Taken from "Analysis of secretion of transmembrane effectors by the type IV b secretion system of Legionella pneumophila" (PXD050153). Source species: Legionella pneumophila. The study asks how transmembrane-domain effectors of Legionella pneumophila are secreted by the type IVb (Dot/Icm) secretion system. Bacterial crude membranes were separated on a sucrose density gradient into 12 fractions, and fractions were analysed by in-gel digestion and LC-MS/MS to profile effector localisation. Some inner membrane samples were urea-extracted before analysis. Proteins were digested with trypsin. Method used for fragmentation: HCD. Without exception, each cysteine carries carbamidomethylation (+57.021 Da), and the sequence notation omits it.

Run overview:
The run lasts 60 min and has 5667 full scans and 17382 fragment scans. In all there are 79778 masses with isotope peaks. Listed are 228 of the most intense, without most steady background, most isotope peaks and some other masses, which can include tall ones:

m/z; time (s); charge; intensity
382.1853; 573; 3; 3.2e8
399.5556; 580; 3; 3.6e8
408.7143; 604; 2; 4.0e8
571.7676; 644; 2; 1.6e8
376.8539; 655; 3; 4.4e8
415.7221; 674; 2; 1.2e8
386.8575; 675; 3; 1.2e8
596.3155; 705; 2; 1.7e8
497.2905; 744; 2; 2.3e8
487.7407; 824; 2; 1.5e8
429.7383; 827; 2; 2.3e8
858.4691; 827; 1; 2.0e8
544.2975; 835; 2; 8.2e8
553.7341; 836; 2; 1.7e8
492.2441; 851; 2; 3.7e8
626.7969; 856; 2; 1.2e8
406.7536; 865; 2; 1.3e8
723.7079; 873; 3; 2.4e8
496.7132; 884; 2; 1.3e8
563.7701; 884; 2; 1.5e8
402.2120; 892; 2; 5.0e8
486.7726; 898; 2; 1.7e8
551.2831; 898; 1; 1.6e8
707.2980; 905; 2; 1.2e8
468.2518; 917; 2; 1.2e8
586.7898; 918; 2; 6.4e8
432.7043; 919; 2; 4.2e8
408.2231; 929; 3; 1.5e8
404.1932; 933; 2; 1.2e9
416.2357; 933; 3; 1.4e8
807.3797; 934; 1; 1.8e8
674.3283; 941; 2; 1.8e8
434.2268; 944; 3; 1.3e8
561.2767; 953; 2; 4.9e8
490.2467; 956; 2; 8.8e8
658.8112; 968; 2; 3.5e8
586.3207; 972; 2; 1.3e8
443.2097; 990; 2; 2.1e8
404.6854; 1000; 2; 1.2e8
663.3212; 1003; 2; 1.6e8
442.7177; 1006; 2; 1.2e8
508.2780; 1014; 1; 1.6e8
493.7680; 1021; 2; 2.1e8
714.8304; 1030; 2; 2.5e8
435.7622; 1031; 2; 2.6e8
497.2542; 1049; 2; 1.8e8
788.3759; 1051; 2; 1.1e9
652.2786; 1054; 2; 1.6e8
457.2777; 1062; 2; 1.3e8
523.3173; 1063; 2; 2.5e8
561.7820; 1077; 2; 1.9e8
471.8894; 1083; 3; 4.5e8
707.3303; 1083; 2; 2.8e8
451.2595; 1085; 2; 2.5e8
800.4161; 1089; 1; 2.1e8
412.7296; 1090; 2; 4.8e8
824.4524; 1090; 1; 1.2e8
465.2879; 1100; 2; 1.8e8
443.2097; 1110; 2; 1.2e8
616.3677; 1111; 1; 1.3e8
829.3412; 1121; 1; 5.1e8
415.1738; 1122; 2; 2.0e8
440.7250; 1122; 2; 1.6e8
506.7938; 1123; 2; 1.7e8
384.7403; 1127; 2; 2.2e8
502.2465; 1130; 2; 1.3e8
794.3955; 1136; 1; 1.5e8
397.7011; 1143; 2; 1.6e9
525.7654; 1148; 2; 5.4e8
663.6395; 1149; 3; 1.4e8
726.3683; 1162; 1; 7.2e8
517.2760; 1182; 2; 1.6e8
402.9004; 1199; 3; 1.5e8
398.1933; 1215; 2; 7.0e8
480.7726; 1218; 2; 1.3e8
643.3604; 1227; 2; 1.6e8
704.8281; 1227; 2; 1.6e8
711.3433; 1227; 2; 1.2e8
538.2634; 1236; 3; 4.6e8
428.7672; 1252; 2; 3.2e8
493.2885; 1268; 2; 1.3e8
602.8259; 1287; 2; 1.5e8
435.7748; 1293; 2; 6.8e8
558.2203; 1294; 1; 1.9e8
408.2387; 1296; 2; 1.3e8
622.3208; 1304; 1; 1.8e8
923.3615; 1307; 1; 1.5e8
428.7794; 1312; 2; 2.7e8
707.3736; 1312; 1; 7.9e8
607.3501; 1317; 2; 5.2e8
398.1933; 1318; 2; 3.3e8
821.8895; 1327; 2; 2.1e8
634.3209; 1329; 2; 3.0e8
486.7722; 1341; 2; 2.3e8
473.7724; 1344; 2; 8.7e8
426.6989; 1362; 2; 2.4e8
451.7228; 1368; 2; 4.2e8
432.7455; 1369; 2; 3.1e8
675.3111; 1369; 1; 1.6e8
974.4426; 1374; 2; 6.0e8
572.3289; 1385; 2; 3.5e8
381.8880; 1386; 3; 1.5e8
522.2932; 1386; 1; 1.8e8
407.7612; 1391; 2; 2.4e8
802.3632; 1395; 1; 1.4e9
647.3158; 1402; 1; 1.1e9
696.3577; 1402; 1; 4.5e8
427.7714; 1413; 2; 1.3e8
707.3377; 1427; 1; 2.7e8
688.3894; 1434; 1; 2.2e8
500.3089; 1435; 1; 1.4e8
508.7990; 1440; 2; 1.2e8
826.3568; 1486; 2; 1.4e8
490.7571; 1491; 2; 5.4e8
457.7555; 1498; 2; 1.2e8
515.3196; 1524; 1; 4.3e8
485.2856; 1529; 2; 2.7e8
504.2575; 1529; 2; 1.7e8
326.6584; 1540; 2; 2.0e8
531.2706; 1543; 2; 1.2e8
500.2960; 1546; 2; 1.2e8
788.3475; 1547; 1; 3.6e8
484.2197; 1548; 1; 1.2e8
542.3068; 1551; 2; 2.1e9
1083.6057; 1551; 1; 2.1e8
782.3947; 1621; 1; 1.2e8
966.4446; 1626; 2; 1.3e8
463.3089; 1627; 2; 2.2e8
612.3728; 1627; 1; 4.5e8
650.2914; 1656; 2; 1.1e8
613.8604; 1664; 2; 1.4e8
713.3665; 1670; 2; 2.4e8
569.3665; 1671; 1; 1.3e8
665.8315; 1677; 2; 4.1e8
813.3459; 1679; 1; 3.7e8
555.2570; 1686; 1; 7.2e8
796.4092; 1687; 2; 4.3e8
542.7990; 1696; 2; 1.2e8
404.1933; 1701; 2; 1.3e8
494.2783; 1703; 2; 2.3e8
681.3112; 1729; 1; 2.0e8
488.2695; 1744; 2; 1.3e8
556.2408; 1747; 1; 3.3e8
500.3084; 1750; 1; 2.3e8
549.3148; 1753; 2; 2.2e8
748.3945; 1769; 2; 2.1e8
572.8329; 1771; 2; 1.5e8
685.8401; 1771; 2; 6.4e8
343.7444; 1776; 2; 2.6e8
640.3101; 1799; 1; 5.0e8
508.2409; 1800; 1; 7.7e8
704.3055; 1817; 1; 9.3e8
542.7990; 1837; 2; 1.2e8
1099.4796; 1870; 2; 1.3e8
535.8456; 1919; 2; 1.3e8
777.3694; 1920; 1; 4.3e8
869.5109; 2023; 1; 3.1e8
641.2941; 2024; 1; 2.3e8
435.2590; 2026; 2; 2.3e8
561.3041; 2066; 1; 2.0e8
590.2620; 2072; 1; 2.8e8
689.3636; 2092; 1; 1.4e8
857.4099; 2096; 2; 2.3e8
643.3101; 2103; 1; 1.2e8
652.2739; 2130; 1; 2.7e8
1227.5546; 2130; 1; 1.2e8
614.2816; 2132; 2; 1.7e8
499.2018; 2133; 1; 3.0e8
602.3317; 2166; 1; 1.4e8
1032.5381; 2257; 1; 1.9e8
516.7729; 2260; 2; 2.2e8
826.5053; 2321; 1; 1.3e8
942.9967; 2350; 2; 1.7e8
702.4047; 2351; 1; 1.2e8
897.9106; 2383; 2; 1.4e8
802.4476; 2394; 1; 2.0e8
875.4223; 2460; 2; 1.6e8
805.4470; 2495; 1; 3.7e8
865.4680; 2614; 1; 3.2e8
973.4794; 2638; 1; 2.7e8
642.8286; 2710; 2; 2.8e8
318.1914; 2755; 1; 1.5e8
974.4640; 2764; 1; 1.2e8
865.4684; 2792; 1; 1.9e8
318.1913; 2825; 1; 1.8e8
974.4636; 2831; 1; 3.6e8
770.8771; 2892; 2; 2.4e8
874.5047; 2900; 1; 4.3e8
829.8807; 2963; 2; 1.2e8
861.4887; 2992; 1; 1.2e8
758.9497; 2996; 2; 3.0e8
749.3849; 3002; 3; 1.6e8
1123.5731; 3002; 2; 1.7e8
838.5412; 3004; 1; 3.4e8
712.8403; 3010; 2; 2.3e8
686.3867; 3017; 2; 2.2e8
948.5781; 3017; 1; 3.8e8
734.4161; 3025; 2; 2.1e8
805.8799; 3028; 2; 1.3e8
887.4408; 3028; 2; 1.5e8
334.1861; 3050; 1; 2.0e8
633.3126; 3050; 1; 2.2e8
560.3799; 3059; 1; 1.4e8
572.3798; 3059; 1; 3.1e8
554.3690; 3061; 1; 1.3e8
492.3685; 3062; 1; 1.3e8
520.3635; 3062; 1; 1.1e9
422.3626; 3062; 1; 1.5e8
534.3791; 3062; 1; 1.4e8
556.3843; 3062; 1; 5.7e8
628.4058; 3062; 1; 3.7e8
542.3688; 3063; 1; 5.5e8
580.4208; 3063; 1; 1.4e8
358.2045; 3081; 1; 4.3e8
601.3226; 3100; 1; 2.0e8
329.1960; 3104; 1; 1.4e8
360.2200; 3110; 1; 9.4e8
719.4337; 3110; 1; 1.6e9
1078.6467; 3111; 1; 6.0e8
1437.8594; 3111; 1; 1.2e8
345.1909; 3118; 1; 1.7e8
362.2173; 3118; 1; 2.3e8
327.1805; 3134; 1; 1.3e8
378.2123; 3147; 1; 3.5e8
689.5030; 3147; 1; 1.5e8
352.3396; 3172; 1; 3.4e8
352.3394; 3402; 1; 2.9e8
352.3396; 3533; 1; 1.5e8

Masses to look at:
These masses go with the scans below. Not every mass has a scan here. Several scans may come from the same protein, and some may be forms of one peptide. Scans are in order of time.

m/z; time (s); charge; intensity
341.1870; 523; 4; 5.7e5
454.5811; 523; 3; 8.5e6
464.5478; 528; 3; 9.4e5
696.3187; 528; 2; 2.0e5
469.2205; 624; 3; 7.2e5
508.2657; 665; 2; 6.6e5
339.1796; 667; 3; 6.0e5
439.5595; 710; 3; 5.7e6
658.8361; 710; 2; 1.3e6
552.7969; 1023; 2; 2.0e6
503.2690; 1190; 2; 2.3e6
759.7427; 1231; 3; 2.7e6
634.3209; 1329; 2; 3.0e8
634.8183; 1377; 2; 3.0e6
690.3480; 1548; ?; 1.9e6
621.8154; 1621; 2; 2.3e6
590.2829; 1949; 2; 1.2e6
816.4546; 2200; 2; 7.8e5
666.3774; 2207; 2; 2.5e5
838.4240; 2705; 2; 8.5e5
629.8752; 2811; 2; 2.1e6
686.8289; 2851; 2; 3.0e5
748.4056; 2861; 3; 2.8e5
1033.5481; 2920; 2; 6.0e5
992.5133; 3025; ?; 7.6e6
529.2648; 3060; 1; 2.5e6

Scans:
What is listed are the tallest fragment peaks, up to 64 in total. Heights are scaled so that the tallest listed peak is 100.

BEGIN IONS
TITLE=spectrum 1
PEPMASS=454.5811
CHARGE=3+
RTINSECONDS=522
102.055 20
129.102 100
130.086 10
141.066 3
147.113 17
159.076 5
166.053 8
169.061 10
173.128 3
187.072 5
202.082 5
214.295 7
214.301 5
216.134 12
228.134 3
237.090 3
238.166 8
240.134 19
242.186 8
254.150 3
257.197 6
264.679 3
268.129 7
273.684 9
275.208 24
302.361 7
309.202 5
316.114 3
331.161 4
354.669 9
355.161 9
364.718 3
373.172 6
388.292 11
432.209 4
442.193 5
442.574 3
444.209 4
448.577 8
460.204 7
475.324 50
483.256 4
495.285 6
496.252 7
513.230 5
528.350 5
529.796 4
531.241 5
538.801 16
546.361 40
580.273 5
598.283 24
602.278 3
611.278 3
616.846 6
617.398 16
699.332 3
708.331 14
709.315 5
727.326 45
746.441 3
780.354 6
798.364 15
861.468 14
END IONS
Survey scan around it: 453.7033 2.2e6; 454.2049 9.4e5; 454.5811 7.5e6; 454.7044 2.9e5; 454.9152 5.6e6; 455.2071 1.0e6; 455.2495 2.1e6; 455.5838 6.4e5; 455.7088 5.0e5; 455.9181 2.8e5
Annotation:
147.113 → y1 +K
275.208 → y2 +K
388.292 → y3 +I
475.324 → y4 +S
238.166 → y4^2
546.361 → y5 +A
273.684 → y5^2
617.398 → y6 +A
309.202 → y6^2
746.441 → y7 +E
861.468 → y8 +D
495.285 → y9^2 +K
538.801 → y10^2 +S
616.846 → y12^2 +GV
187.072 → b2 +EG
373.172 → b4 +VS
444.209 → b9^2
129.102 → y1-H2O
130.086 → y1-NH3
257.197 → y2-H2O
528.350 → y5-H2O
264.679 → y5-H2O^2
364.718 → y7-H2O^2
529.796 → y10-H2O^2
169.061 → b2-H2O
268.129 → b3-H2O
355.161 → b4-H2O
483.256 → b5-H2O
598.283 → b6-H2O
727.326 → b7-H2O
798.364 → b8-H2O
102.055 → a1
159.076 → a2
448.577 → precursor-H2O^3
216.134 → int. SK
242.186 → int. IK
316.114 → int. DEA
331.161 → int. SKD
460.204 → int. SKDE
Possible peptides:
- EGVSKDEAASIKK - confident
Protein: Large ribosomal subunit protein bL12 (rplL, Q5ZYQ1)

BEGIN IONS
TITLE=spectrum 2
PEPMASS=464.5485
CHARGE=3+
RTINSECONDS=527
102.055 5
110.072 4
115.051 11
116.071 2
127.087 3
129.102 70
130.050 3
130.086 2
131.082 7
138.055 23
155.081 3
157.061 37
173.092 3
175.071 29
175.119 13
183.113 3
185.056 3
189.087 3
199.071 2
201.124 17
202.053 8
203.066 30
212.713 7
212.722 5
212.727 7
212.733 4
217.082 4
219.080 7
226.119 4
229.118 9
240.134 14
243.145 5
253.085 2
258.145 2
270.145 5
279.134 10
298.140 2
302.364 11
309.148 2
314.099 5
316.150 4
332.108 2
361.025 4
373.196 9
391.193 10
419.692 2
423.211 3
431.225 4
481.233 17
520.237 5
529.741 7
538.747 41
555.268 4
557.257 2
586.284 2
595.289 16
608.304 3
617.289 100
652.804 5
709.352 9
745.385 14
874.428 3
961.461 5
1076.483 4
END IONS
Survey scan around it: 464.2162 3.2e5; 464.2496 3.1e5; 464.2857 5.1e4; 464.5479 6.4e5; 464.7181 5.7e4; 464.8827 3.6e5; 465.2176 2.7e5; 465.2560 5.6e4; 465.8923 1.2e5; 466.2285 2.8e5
Annotation:
175.119 → y1 +R
391.193 → y3 +SE
520.237 → y4 +E
617.289 → y5 +P
309.148 → y5^2
745.385 → y6 +K
373.196 → y6^2
874.428 → y7 +E
961.461 → y8 +S
481.233 → y8^2
1076.483 → y9 +D
538.747 → y9^2
595.289 → y10^2 +I
652.804 → y11^2 +D
203.066 → b2 +SD
316.150 → b3 +I
529.741 → y9-H2O^2
586.284 → y10-H2O^2
185.056 → b2-H2O
298.140 → b3-H2O
175.071 → a2
189.087 → int. SE-CO
199.071 → int. SE-H2O
201.124 → int. DI-CO
217.082 → int. SE
229.118 → int. DI
240.134 → int. EK-H2O
258.145 → int. EK
314.099 → int. DSE-H2O
332.108 → int. DSE
102.055 → immonium E
Possible peptides:
- SDIDSEKPESER - confident
Protein: Calmodulin-dependent glutamylase SidJ (sidJ, Q5ZTK6)

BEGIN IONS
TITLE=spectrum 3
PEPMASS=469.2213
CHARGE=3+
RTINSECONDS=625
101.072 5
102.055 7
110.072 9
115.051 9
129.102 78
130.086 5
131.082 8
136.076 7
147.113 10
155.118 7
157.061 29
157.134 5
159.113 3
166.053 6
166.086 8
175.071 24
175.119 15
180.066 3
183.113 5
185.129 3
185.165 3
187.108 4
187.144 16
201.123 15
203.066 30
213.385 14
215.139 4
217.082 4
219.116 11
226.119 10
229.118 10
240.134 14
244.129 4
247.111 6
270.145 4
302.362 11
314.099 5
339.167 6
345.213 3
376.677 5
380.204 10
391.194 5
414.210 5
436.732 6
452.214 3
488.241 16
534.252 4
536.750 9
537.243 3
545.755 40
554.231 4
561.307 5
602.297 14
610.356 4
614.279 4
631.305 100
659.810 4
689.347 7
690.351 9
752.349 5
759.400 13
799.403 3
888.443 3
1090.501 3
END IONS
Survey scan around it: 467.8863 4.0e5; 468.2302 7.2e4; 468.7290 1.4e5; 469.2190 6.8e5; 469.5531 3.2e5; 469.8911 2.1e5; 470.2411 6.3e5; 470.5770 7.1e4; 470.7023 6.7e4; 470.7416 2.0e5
Relative to scan 2, this peptide measures about 14.02 Da heavier. Shared peaks include scan 2's b2, y1 and y3. Moved by the same mass, divided by the ion's charge: scan 2's y4 to 534.252, y5 to 631.305, y6 to 759.400, y6^2 to 380.204, y7 to 888.443.
Annotation:
175.119 → y1 +R
391.194 → y3 +SE
534.252 → y4 +E[+14.0157]
631.305 → y5 +P
759.400 → y6 +K
380.204 → y6^2
888.443 → y7 +E
488.241 → y8^2 +S
1090.501 → y9 +D
545.755 → y9^2
602.297 → y10^2 +I
659.810 → y11^2 +D
203.066 → b2 +SD
614.279 → y5-NH3
536.750 → y9-H2O^2
537.243 → y9-NH3^2
175.071 → a2
201.123 → int. DI-CO
217.082 → int. SE
229.118 → int. DI
102.055 → immonium E
Possible peptides:
- SDIDSEKPE[+14.0157]SER - probable
Protein: Calmodulin-dependent glutamylase SidJ (sidJ, Q5ZTK6)

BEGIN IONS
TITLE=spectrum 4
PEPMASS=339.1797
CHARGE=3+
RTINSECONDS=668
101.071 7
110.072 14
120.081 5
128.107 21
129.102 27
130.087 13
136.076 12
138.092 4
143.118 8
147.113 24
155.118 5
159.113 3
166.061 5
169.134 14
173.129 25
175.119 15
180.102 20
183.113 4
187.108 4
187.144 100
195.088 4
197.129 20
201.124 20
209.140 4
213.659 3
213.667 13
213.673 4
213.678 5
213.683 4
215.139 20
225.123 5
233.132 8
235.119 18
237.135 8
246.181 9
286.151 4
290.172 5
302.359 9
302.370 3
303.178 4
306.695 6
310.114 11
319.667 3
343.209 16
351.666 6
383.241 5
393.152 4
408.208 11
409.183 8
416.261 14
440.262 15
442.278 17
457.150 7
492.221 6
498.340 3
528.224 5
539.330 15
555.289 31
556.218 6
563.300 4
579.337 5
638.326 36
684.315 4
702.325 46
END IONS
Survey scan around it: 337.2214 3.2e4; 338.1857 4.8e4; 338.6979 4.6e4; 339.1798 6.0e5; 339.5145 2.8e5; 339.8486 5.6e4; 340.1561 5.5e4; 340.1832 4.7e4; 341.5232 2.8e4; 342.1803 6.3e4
Annotation:
147.113 → y1 +K
246.181 → y2 +V
383.241 → y3 +H
440.262 → y4 +G
555.289 → y5 +D
702.325 → y6 +M[+15.9949]
351.666 → y6^2
408.208 → y7^2 +L
201.124 → b2 +VT
129.102 → y1-H2O
130.087 → y1-NH3
638.326 → y6-CH4SO
684.315 → y6-H2O
319.667 → y6-CH4SO^2
183.113 → b2-H2O
173.129 → a2
310.114 → int. DGH
409.183 → int. DGHV
457.150 → int. M[+15.9949]DGH
110.072 → immonium H
Possible peptides:
- VTLM[+15.9949]DGHVK - confident
Protein: Calmodulin-dependent glutamylase SidJ (sidJ, Q5ZTK6)

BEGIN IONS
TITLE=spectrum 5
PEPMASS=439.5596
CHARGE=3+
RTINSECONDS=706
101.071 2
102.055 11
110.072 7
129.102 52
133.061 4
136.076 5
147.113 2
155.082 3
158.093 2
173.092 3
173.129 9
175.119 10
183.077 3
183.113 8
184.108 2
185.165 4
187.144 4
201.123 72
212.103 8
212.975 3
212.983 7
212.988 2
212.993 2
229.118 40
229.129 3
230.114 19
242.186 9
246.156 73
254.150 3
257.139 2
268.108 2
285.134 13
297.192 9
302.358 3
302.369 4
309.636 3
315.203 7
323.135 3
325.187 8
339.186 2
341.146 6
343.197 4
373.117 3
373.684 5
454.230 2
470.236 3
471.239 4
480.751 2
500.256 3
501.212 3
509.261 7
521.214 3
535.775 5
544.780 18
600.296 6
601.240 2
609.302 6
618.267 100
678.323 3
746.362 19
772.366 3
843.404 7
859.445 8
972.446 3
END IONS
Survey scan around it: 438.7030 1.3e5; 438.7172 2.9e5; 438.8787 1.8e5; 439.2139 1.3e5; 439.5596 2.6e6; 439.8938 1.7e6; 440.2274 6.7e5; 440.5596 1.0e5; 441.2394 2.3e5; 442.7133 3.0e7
Annotation:
175.119 → y1 +R
246.156 → y2 +A
521.214 → y4 +CD
618.267 → y5 +P
309.636 → y5^2
746.362 → y6 +K
373.684 → y6^2
859.445 → y7 +L
480.751 → y8^2 +T
509.261 → y9^2 +G
544.780 → y10^2 +A
609.302 → y11^2 +E
229.118 → b2 +VE
158.093 → y1-NH3
229.129 → y2-NH3
601.240 → y5-NH3
500.256 → y9-H2O^2
535.775 → y10-H2O^2
600.296 → y11-H2O^2
470.236 → b9-NH3^2
201.123 → a2
212.103 → int. AGT-H2O
230.114 → int. AGT
242.186 → int. LK
343.197 → int. AGTL
373.117 → int. PCD
501.212 → int. KPCD
102.055 → immonium E
Possible peptides:
- VEAGTLKPCDAR - confident
Protein: Large ribosomal subunit protein bL35 (rpmI, Q5X1H5)

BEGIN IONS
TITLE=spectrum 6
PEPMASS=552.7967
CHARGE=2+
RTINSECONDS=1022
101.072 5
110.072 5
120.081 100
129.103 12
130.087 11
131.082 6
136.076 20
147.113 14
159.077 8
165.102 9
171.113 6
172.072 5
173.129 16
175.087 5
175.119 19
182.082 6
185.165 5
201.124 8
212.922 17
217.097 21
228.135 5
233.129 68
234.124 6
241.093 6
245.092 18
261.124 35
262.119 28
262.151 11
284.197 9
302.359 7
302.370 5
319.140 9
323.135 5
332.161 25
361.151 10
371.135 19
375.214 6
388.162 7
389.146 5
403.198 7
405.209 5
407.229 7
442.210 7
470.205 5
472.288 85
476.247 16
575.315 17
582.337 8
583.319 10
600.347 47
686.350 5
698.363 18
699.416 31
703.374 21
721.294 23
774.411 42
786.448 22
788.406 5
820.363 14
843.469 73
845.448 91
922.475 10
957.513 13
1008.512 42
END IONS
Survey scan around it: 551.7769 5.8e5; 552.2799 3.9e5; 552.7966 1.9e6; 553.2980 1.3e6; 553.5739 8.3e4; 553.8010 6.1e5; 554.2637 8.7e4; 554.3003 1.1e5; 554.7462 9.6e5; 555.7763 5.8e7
Annotation:
175.119 → y1 +R
262.151 → y2 +S
472.288 → y4 +PI
600.347 → y5 +Q
699.416 → y6 +V
786.448 → y7 +S
843.469 → y8 +G
957.513 → y9 +N
262.119 → b2 +FN
319.140 → b3 +G
582.337 → y5-H2O
583.319 → y5-NH3
245.092 → b2-NH3
388.162 → b4-H2O
389.146 → b4-NH3
234.124 → a2
172.072 → int. NG
173.129 → int. IS-CO
201.124 → int. IS
228.135 → int. VQ
101.072 → immonium Q
120.081 → immonium F
Possible peptides:
- FNGSVQPISR - confident
Protein: Ribonucleoside-diphosphate reductase (JBJ86_08090, A0A129JNG0)

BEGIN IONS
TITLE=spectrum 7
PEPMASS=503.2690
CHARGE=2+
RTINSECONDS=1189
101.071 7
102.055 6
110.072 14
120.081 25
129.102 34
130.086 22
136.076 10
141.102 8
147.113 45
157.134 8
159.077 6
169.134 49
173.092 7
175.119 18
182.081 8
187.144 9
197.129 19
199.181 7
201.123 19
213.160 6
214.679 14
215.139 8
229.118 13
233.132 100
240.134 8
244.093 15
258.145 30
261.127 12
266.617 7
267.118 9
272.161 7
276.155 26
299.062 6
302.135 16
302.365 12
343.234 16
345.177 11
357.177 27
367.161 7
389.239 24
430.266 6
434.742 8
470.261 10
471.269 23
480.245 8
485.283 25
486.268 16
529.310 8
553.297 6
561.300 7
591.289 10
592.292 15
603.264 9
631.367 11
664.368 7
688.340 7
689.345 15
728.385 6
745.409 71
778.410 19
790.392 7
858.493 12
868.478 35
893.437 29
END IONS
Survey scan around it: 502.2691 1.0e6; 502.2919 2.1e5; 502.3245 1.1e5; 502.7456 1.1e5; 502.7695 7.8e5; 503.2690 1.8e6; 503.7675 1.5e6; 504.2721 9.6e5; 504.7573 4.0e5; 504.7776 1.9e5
Annotation:
147.113 → y1 +K
276.155 → y2 +E
389.239 → y3 +I
631.367 → y5 +EL
745.409 → y6 +N
858.493 → y7 +I
261.127 → b2 +M[+15.9949]I
129.102 → y1-H2O
130.086 → y1-NH3
258.145 → y2-H2O
728.385 → y6-NH3
197.129 → b2-CH4SO
553.297 → b5-CH4SO
233.132 → a2
471.269 → precursor-CH4SO^2
357.177 → int. INE
470.261 → int. INEL
102.055 → immonium E
Possible peptides:
- M[+15.9949]INELIEK - confident
Protein: Calmodulin-dependent glutamylase SidJ (sidJ, Q5ZTK6)

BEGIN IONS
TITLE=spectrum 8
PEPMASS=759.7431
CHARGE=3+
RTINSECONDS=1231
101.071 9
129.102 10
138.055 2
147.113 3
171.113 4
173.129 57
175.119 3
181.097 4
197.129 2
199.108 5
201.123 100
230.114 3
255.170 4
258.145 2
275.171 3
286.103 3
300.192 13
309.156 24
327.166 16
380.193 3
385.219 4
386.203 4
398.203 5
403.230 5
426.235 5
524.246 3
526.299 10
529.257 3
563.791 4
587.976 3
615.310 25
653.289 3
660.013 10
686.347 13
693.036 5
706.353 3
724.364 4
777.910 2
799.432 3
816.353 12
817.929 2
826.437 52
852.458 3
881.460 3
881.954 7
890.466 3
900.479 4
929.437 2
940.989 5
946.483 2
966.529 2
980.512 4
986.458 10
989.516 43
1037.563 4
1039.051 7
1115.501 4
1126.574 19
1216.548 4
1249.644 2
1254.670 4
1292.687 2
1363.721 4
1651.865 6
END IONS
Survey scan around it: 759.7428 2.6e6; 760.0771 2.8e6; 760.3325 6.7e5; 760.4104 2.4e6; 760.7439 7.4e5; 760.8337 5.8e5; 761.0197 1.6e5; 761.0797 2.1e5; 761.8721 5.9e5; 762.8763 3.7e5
Annotation:
147.113 → y1 +K
275.171 → y2 +Q
403.230 → y3 +Q
615.310 → y5 +PD
686.347 → y6 +A
799.432 → y7 +I
900.479 → y8 +T
1126.574 → y10 +PE
563.791 → y10^2
1254.670 → y11 +K
777.910 → y15^2
1651.865 → y16 +P
826.437 → y16^2
890.466 → y17^2 +Q
940.989 → y18^2 +T
989.516 → y19^2 +P
660.013 → y19^3
1039.051 → y20^2 +V
693.036 → y20^3
201.123 → b2 +TV
300.192 → b3 +V
129.102 → y1-H2O
258.145 → y2-NH3
385.219 → y3-H2O
386.203 → y3-NH3
817.929 → y16-NH3^2
881.460 → y17-H2O^2
881.954 → y17-NH3^2
980.512 → y19-H2O^2
173.129 → a2
171.113 → int. PT-CO
181.097 → int. PT-H2O
197.129 → int. VP
199.108 → int. PT
230.114 → int. TQ
309.156 → int. PTQ-H2O
327.166 → int. PTQ
398.203 → int. PGGSV
426.235 → int. VPTQ
526.299 → int. PGGSVK
101.071 → immonium Q
Possible peptides:
- TVVPTQPGGSVKPETIAPDQQK - confident
Protein: Calmodulin-dependent glutamylase SidJ (sidJ, Q5ZTK6)

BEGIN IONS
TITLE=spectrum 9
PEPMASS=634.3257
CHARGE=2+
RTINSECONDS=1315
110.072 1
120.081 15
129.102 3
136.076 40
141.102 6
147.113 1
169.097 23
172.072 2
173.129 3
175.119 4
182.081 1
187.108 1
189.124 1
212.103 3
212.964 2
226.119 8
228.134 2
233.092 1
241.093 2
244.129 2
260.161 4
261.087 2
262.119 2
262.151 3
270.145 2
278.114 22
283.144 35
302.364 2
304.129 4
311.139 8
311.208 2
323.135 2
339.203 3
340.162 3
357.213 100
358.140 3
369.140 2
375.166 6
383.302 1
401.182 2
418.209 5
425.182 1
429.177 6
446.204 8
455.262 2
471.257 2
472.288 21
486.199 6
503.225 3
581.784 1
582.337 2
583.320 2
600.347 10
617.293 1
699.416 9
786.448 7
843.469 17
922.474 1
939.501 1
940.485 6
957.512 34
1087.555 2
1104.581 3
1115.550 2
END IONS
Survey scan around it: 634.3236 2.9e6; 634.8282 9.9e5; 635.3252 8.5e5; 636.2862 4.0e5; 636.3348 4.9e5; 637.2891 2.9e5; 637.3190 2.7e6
Against scan 6, the neutral mass is about 163.06 Da heavier. Shared peaks include scan 6's y1, y2, y4, y5, y6, y7, y8 and y9. Moved by the same mass: that scan's b2 to 425.182 (b3 here).
Annotation:
175.119 → y1 +R
262.151 → y2 +S
472.288 → y4 +PI
600.347 → y5 +Q
699.416 → y6 +V
786.448 → y7 +S
843.469 → y8 +G
957.512 → y9 +N
1104.581 → y10 +F
311.139 → b2 +YF
425.182 → b3 +N
455.262 → y4-NH3
582.337 → y5-H2O
583.320 → y5-NH3
939.501 → y9-H2O
940.485 → y9-NH3
1087.555 → y10-NH3
283.144 → a2
169.097 → int. SV-H2O
172.072 → int. NG
187.108 → int. SV
226.119 → int. QP
228.134 → int. VQ
244.129 → int. GSV
262.119 → int. FN
339.203 → int. QPI
120.081 → immonium F
136.076 → immonium Y
Possible peptides:
- YFNGSVQPISR - confident
Protein: Ribonucleoside-diphosphate reductase (JBJ86_08090, A0A129JNG0)

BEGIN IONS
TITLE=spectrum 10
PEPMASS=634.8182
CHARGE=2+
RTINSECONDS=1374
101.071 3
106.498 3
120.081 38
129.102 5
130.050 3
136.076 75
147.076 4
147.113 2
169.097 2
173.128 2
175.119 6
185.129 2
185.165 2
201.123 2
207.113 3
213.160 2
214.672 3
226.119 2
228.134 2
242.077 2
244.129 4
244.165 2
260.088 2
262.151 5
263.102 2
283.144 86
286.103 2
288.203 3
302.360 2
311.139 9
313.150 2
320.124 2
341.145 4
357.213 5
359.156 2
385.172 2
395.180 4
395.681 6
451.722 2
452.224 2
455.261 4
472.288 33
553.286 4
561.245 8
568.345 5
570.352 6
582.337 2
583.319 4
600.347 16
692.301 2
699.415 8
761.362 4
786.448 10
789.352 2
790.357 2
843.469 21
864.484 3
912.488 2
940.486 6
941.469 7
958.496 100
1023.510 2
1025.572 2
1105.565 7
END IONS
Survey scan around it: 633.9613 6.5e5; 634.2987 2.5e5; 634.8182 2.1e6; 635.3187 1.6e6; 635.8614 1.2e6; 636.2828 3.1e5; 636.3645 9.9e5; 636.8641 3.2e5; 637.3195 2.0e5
Relative to scan 9, the neutral mass is about 0.99 Da heavier. Shared peaks include that scan's b2, y1, y2, y4, y5, y6, y7 and y8. Shifted by that mass: scan 9's y9 to 958.496, y10 to 1105.565.
Annotation:
175.119 → y1 +R
262.151 → y2 +S
472.288 → y4 +PI
600.347 → y5 +Q
699.415 → y6 +V
786.448 → y7 +S
843.469 → y8 +G
958.496 → y9 +N[+0.9840]
1105.565 → y10 +F
553.286 → y10^2
311.139 → b2 +YF
455.261 → y4-NH3
582.337 → y5-H2O
583.319 → y5-NH3
940.486 → y9-H2O
941.469 → y9-NH3
283.144 → a2
173.128 → int. IS-CO
201.123 → int. IS
226.119 → int. QP
228.134 → int. VQ
242.077 → int. N[+0.9840]GS-H2O
244.129 → int. GSV
260.088 → int. N[+0.9840]GS
263.102 → int. FN[+0.9840]
320.124 → int. FN[+0.9840]G
359.156 → int. N[+0.9840]GSV
101.071 → immonium Q
120.081 → immonium F
136.076 → immonium Y
Possible peptides:
- YFN[+0.9840]GSVQPISR - confident
Protein: Ribonucleoside-diphosphate reductase (JBJ86_08090, A0A129JNG0)

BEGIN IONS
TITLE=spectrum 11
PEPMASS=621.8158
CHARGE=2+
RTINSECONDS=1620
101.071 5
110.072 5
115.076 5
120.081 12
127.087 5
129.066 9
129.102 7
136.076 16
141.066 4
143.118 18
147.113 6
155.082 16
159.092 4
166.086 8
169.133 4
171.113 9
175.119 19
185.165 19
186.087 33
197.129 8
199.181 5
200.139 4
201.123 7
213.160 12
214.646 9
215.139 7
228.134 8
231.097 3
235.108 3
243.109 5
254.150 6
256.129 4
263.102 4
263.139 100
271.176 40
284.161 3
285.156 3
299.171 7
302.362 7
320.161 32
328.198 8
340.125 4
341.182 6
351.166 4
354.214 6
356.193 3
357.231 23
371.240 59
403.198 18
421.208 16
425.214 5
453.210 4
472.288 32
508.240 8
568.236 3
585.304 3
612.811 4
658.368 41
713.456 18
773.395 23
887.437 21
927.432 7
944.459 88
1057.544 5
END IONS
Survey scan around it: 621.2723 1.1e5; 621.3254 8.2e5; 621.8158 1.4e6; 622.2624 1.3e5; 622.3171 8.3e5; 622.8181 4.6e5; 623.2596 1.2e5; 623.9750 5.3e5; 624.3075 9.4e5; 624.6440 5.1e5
Annotation:
175.119 → y1 +R
371.240 → y3 +PV
472.288 → y4 +T
658.368 → y5 +W
773.395 → y6 +D
887.437 → y7 +N
944.459 → y8 +G
1057.544 → y9 +L
129.066 → b2 +AG
186.087 → b3 +G
299.171 → b4 +L
356.193 → b5 +G
354.214 → y3-NH3
927.432 → y8-NH3
453.210 → b6-NH3
568.236 → b7-NH3
101.071 → a2
271.176 → a4
328.198 → a5
612.811 → precursor-H2O^2
143.118 → int. GL-CO
169.133 → int. PV-CO
171.113 → int. GL
197.129 → int. PV
228.134 → int. GGL
285.156 → int. LGN
159.092 → immonium W
Possible peptides:
- AGGLGNDWTPVR - confident
Protein: Ribonucleoside-diphosphate reductase (JBJ86_08090, A0A129JNG0)

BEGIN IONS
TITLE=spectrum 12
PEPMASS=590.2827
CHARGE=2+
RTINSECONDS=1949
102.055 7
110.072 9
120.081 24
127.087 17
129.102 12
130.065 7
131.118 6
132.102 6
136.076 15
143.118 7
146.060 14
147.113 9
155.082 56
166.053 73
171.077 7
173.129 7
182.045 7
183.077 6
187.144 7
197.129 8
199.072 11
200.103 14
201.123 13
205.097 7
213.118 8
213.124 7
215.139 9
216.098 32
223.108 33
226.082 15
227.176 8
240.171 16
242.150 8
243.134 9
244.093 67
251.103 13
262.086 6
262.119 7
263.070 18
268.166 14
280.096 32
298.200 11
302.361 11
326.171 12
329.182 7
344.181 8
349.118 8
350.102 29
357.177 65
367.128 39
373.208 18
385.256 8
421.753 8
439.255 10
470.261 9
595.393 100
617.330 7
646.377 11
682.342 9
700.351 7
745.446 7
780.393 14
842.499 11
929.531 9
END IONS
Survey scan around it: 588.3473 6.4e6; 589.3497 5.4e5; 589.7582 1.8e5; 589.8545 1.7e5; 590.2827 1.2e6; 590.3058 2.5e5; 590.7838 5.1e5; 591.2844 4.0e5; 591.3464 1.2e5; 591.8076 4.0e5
Annotation:
166.053 → y1 +M[+15.9949]
280.096 → y2 +N
367.128 → y3 +S
244.093 → b2 +NE
357.177 → b3 +I
470.261 → b4 +L
700.351 → b6 +ET
262.086 → y2-H2O
263.070 → y2-NH3
349.118 → y3-H2O
350.102 → y3-NH3
226.082 → b2-H2O
682.342 → b6-H2O
216.098 → a2
329.182 → a3
326.171 → int. LET-H2O
344.181 → int. LET
102.055 → immonium E
Possible peptides:
- NEILETISNM[+15.9949] - confident
Protein: Large ribosomal subunit protein bL12 (rplL, Q5ZYQ1)

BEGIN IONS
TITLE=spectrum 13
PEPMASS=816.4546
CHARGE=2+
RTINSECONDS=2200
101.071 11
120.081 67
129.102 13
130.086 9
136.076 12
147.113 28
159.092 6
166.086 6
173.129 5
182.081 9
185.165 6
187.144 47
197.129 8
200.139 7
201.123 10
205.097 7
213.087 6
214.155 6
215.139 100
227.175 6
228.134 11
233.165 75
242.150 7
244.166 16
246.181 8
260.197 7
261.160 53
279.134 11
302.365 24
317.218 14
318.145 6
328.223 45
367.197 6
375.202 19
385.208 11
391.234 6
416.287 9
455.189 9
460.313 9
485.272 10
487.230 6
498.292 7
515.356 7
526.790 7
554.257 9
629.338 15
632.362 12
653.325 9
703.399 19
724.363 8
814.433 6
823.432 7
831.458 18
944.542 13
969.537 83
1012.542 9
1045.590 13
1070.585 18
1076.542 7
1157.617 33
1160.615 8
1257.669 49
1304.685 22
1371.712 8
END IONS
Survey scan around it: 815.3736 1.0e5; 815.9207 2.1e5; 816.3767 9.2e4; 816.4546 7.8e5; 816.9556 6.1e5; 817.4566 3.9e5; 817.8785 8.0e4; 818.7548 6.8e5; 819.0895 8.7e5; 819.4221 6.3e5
Annotation:
147.113 → y1 +K
246.181 → y2 +V
317.218 → y3 +A
416.287 → y4 +V
515.356 → y5 +V
969.537 → y9
485.272 → y9^2
1070.585 → y10 +T
1157.617 → y11 +S
1304.685 → y12 +F
215.139 → b2 +TL
328.223 → b3 +L
129.102 → y1-H2O
130.086 → y1-NH3
526.790 → y10-H2O^2
197.129 → b2-H2O
187.144 → a2
227.175 → int. LL
233.165 → int. LF-CO
261.160 → int. LF
385.208 → int. DVVA
455.189 → int. PQND
554.257 → int. PQNDV
653.325 → int. PQNDVV
101.071 → immonium Q
120.081 → immonium F
Possible peptides:
- TLLFSTPQNDVVAVK - confident
Protein: Calmodulin-dependent glutamylase SidJ (sidJ, Q5ZTK6)

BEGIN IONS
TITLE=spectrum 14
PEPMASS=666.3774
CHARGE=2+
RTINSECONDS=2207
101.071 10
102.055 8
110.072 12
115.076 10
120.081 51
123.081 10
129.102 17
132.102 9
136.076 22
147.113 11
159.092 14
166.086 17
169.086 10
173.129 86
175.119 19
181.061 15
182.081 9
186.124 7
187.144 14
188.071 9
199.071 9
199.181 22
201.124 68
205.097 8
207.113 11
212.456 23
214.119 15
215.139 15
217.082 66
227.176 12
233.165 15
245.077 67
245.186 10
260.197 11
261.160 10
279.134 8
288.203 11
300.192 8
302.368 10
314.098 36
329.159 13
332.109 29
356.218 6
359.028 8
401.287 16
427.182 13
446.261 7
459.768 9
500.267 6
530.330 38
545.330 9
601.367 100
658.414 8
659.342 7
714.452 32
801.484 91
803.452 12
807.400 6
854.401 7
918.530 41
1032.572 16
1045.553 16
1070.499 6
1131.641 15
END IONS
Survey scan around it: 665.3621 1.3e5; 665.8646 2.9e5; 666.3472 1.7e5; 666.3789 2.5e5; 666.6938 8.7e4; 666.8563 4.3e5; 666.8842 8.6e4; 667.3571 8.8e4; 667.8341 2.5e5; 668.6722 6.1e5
Annotation:
147.113 → y1 +K
260.197 → y2 +L
446.261 → y4 +AD
545.330 → y5 +V
658.414 → y6 +L
918.530 → y8 +PY
459.768 → y8^2
1032.572 → y9 +N
1131.641 → y10 +V
201.124 → b2 +TV
300.192 → b3 +V
129.102 → y1-H2O
173.129 → a2
659.342 → int. PYLVAD
136.076 → immonium Y
Possible peptides:
- TVVNPYLVADLK - probable
Protein: Ribonucleoside-diphosphate reductase (JBJ86_08090, A0A129JNG0)

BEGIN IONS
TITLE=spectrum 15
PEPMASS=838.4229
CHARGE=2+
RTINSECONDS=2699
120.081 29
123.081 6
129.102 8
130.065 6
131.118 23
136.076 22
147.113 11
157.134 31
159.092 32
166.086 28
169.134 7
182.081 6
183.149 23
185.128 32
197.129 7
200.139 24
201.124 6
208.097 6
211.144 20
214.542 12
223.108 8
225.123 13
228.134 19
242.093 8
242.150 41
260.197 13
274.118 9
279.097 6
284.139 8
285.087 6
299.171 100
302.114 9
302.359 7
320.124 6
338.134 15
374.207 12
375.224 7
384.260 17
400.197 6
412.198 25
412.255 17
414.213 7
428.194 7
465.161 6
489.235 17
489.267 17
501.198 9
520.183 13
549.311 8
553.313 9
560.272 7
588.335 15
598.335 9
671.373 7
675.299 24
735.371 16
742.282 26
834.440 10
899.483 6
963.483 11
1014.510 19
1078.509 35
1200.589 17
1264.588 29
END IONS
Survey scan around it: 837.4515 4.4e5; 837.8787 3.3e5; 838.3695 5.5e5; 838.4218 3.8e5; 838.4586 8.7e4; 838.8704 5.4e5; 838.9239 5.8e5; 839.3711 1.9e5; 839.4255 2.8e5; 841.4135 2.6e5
Annotation:
147.113 → y1 +K
260.197 → y2 +L
375.224 → y3 +D
489.267 → y4 +N
588.335 → y5 +V
735.371 → y6 +M[+15.9949]
834.440 → y7 +V
963.483 → y8 +E
1078.509 → y9 +D
1264.588 → y10 +W
185.128 → b2 +AL
299.171 → b3 +N
412.255 → b4 +L
598.335 → b5 +W
129.102 → y1-H2O
671.373 → y6-CH4SO
899.483 → y8-CH4SO
1014.510 → y9-CH4SO
1200.589 → y10-CH4SO
157.134 → a2
384.260 → a4
414.213 → int. NLW
159.092 → immonium W
Possible peptides:
- ALNLWDEVM[+15.9949]VNDLK - confident
Protein: Ribonucleoside-diphosphate reductase (JBJ86_08090, A0A129JNG0)

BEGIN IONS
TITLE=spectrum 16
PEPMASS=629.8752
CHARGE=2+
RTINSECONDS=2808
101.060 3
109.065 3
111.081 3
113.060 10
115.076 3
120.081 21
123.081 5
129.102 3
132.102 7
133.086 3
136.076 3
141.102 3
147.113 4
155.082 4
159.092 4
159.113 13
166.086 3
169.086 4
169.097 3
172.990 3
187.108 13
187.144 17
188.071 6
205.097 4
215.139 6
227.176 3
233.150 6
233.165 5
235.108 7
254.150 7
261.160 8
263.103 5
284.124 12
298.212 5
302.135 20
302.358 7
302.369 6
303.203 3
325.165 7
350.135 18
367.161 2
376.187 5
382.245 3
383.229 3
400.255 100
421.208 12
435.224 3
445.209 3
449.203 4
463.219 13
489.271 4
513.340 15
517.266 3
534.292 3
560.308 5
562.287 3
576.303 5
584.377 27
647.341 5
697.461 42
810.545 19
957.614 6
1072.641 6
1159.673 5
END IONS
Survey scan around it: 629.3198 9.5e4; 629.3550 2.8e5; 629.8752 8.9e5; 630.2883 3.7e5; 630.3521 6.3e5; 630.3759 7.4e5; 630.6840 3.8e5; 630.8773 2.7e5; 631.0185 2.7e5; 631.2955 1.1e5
Annotation:
147.113 → y1 +K
303.203 → y3 +GV
400.255 → y4 +P
513.340 → y5 +I
584.377 → y6 +A
697.461 → y7 +L
810.545 → y8 +L
957.614 → y9 +F
1072.641 → y10 +D
1159.673 → y11 +S
187.108 → b2 +VS
302.135 → b3 +D
449.203 → b4 +F
562.287 → b5 +L
129.102 → y1-H2O
382.245 → y4-H2O
383.229 → y4-NH3
169.097 → b2-H2O
284.124 → b3-H2O
159.113 → a2
421.208 → a4
534.292 → a5
155.082 → int. PG
227.176 → int. LL
233.165 → int. FL-CO
235.108 → int. DF-CO
254.150 → int. PGV
261.160 → int. FL
263.103 → int. DF
298.212 → int. LLA
350.135 → int. SDF
376.187 → int. DFL
463.219 → int. SDFL
489.271 → int. DFLL
120.081 → immonium F
Possible peptides:
- VSDFLLAIPGVK - confident
Protein: Cation transporter (C3928_14565, A0A2S6EVH4)

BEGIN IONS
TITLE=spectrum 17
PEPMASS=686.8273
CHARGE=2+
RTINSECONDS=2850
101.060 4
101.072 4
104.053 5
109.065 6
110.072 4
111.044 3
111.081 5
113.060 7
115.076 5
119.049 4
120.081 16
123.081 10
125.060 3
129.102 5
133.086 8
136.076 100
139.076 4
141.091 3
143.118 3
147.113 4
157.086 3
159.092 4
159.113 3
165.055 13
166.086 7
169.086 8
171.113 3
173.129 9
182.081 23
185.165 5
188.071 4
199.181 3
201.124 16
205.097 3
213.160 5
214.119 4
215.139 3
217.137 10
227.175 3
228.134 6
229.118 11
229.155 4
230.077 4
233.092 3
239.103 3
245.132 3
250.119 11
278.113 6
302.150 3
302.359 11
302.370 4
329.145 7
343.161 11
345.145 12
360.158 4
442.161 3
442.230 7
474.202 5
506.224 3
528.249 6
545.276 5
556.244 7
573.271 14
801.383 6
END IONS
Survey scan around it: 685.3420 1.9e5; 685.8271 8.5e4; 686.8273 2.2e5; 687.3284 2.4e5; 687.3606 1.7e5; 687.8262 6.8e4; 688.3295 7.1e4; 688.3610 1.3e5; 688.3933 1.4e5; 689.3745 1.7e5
Annotation:
182.081 → y1 +Y
345.145 → y2 +Y
245.132 → b2 +ML
360.158 → b3 +D
474.202 → b4 +N
573.271 → b5 +V
801.383 → b7 +ID
442.161 → y3-NH3
556.244 → b5-NH3
217.137 → a2
545.276 → a5
329.145 → int. DNV
343.161 → int. LDN
442.230 → int. LDNV
506.224 → int. DINY
104.053 → immonium M
136.076 → immonium Y
Possible peptides:
- MLDNVIDINYY - confident
Protein: Ribonucleoside-diphosphate reductase (JBJ86_08090, A0A129JNG0)

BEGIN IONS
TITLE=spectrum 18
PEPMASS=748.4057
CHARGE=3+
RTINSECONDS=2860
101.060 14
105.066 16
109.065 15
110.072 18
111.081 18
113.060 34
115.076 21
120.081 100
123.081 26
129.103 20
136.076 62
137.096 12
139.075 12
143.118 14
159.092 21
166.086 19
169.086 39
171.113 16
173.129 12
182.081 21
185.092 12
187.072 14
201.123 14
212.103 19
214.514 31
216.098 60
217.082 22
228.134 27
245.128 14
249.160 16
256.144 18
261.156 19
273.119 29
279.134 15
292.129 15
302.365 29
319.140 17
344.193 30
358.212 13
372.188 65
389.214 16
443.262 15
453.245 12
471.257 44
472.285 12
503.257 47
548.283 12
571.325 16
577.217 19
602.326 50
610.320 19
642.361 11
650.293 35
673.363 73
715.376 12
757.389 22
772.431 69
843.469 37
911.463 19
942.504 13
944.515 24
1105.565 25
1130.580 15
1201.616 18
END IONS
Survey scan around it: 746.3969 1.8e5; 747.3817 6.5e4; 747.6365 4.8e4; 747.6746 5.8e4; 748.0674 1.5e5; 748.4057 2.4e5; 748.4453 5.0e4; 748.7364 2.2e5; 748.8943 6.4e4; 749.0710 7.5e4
Annotation:
261.156 → y3 +GGK
389.214 → y4 +Q
503.257 → y5 +N
602.326 → y6 +V
673.363 → y7 +A
772.431 → y8 +V
843.469 → y9 +A
944.515 → y10 +T
1130.580 → y12 +DA
1201.616 → y13 +A
216.098 → b2 +SQ
273.119 → b3 +G
372.188 → b4 +V
471.257 → b5 +V
715.376 → b7 +PF
942.504 → b9 +LN
129.103 → y1-H2O
453.245 → b5-H2O
344.193 → a4
443.262 → a5
143.118 → int. VA-CO
171.113 → int. VA
187.072 → int. AD
228.134 → int. LN
245.128 → int. PF
358.212 → int. PFL
571.325 → int. PFLNV
642.361 → int. PFLNVA
120.081 → immonium F
Possible peptides:
- SQGVVPFLNVADATAVAVNQGGK selected as M+1 - probable
Protein: Ribonucleoside-diphosphate reductase (JBJ86_08090, A0A129JNG0)

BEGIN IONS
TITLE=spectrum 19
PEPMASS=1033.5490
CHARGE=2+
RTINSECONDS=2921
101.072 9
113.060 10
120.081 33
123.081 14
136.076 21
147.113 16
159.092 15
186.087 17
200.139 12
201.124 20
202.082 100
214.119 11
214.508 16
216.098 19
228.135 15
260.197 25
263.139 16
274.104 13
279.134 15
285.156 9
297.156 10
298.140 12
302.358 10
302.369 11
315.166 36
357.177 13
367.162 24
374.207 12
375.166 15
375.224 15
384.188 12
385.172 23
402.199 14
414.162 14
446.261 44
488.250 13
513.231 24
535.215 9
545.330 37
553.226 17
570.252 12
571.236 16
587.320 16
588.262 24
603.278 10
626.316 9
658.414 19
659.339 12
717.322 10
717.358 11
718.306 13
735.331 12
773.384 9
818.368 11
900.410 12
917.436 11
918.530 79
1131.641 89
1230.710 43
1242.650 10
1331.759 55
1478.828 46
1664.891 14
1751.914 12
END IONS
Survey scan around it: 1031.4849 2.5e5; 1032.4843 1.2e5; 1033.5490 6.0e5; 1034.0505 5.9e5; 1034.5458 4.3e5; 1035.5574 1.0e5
Relative to scan 14, the neutral mass is about 734.34 Da heavier. Shared peaks include that scan's y1, y2, y4, y5, y6, y8 and y10.
Annotation:
147.113 → y1 +K
260.197 → y2 +L
375.224 → y3 +D
446.261 → y4 +A
545.330 → y5 +V
658.414 → y6 +L
918.530 → y8 +PY
1131.641 → y10 +VN
1230.710 → y11 +V
1331.759 → y12 +T
1478.828 → y13 +F
1664.891 → y15 +GE
1751.914 → y16 +S
202.082 → b2 +SN
315.166 → b3 +L
402.199 → b4 +S
588.262 → b6 +GE
735.331 → b7 +F
297.156 → b3-H2O
298.140 → b3-NH3
384.188 → b4-H2O
385.172 → b4-NH3
570.252 → b6-H2O
571.236 → b6-NH3
717.322 → b7-H2O
718.306 → b7-NH3
818.368 → b8-H2O
917.436 → b9-H2O
200.139 → int. NL-CO
201.124 → int. LS
214.119 → int. VN
228.135 → int. NL
274.104 → int. SGE
374.207 → int. PYL
375.166 → int. NPY
488.250 → int. NPYL
659.339 → int. PYLVAD
120.081 → immonium F
136.076 → immonium Y
Possible peptides:
- SNLSGEFTVVNPYLVADLK - confident
Protein: Ribonucleoside-diphosphate reductase (JBJ86_08090, A0A129JNG0)

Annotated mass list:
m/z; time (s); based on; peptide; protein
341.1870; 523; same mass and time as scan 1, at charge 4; EGVSKDEAASIKK; rplL
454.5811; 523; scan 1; EGVSKDEAASIKK; rplL
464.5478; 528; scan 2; SDIDSEKPESER; sidJ
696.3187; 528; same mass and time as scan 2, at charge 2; SDIDSEKPESER; sidJ
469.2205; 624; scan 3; SDIDSEKPE[+14.0157]SER; sidJ
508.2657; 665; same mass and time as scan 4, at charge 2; VTLM[+15.9949]DGHVK; sidJ
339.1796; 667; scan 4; VTLM[+15.9949]DGHVK; sidJ
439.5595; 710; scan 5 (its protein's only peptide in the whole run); VEAGTLKPCDAR; rpmI (rests on one peptide)
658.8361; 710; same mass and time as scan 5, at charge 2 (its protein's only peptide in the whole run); VEAGTLKPCDAR; rpmI (rests on one peptide)
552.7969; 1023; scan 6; FNGSVQPISR; Ribonucleoside-diphosphate reductase (A0A129JNG0)
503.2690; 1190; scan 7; M[+15.9949]INELIEK; sidJ
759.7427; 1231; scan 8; TVVPTQPGGSVKPETIAPDQQK; sidJ
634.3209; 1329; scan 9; YFNGSVQPISR; Ribonucleoside-diphosphate reductase (A0A129JNG0)
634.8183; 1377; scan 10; YFN[+0.9840]GSVQPISR; Ribonucleoside-diphosphate reductase (A0A129JNG0)
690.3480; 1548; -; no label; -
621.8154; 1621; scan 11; AGGLGNDWTPVR; Ribonucleoside-diphosphate reductase (A0A129JNG0)
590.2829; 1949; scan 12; NEILETISNM[+15.9949]; rplL
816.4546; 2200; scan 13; TLLFSTPQNDVVAVK; sidJ
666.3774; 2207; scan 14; TVVNPYLVADLK; Ribonucleoside-diphosphate reductase (A0A129JNG0)
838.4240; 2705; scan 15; ALNLWDEVM[+15.9949]VNDLK; Ribonucleoside-diphosphate reductase (A0A129JNG0)
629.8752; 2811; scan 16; VSDFLLAIPGVK; Cation transporter (A0A2S6EVH4)
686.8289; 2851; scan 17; MLDNVIDINYY; Ribonucleoside-diphosphate reductase (A0A129JNG0)
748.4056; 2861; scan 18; SQGVVPFLNVADATAVAVNQGGK selected as M+1; Ribonucleoside-diphosphate reductase (A0A129JNG0)
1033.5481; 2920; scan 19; SNLSGEFTVVNPYLVADLK; Ribonucleoside-diphosphate reductase (A0A129JNG0)
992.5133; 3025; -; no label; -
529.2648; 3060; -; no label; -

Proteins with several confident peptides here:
- Scans 1 and 12: 2 peptides of Large ribosomal subunit protein bL12 (rplL, Q5ZYQ1). These scans cover residues 6-15 and 102-114 of its 126 residues.
- Scans 2, 3, 4, 7, 8 and 13: 5 peptides of Calmodulin-dependent glutamylase SidJ (sidJ, Q5ZTK6). These scans cover residues 51-72, 92-100, 212-219, 353-367 and 856-867 of its 873 residues.
- Scans 6, 9, 10, 11, 14, 15, 17, 18 and 19: 8 peptides of Ribonucleoside-diphosphate reductase (JBJ86_08090, A0A129JNG0). These scans cover residues 393-404, 417-439, 627-637 and 790-833 of its 942 residues.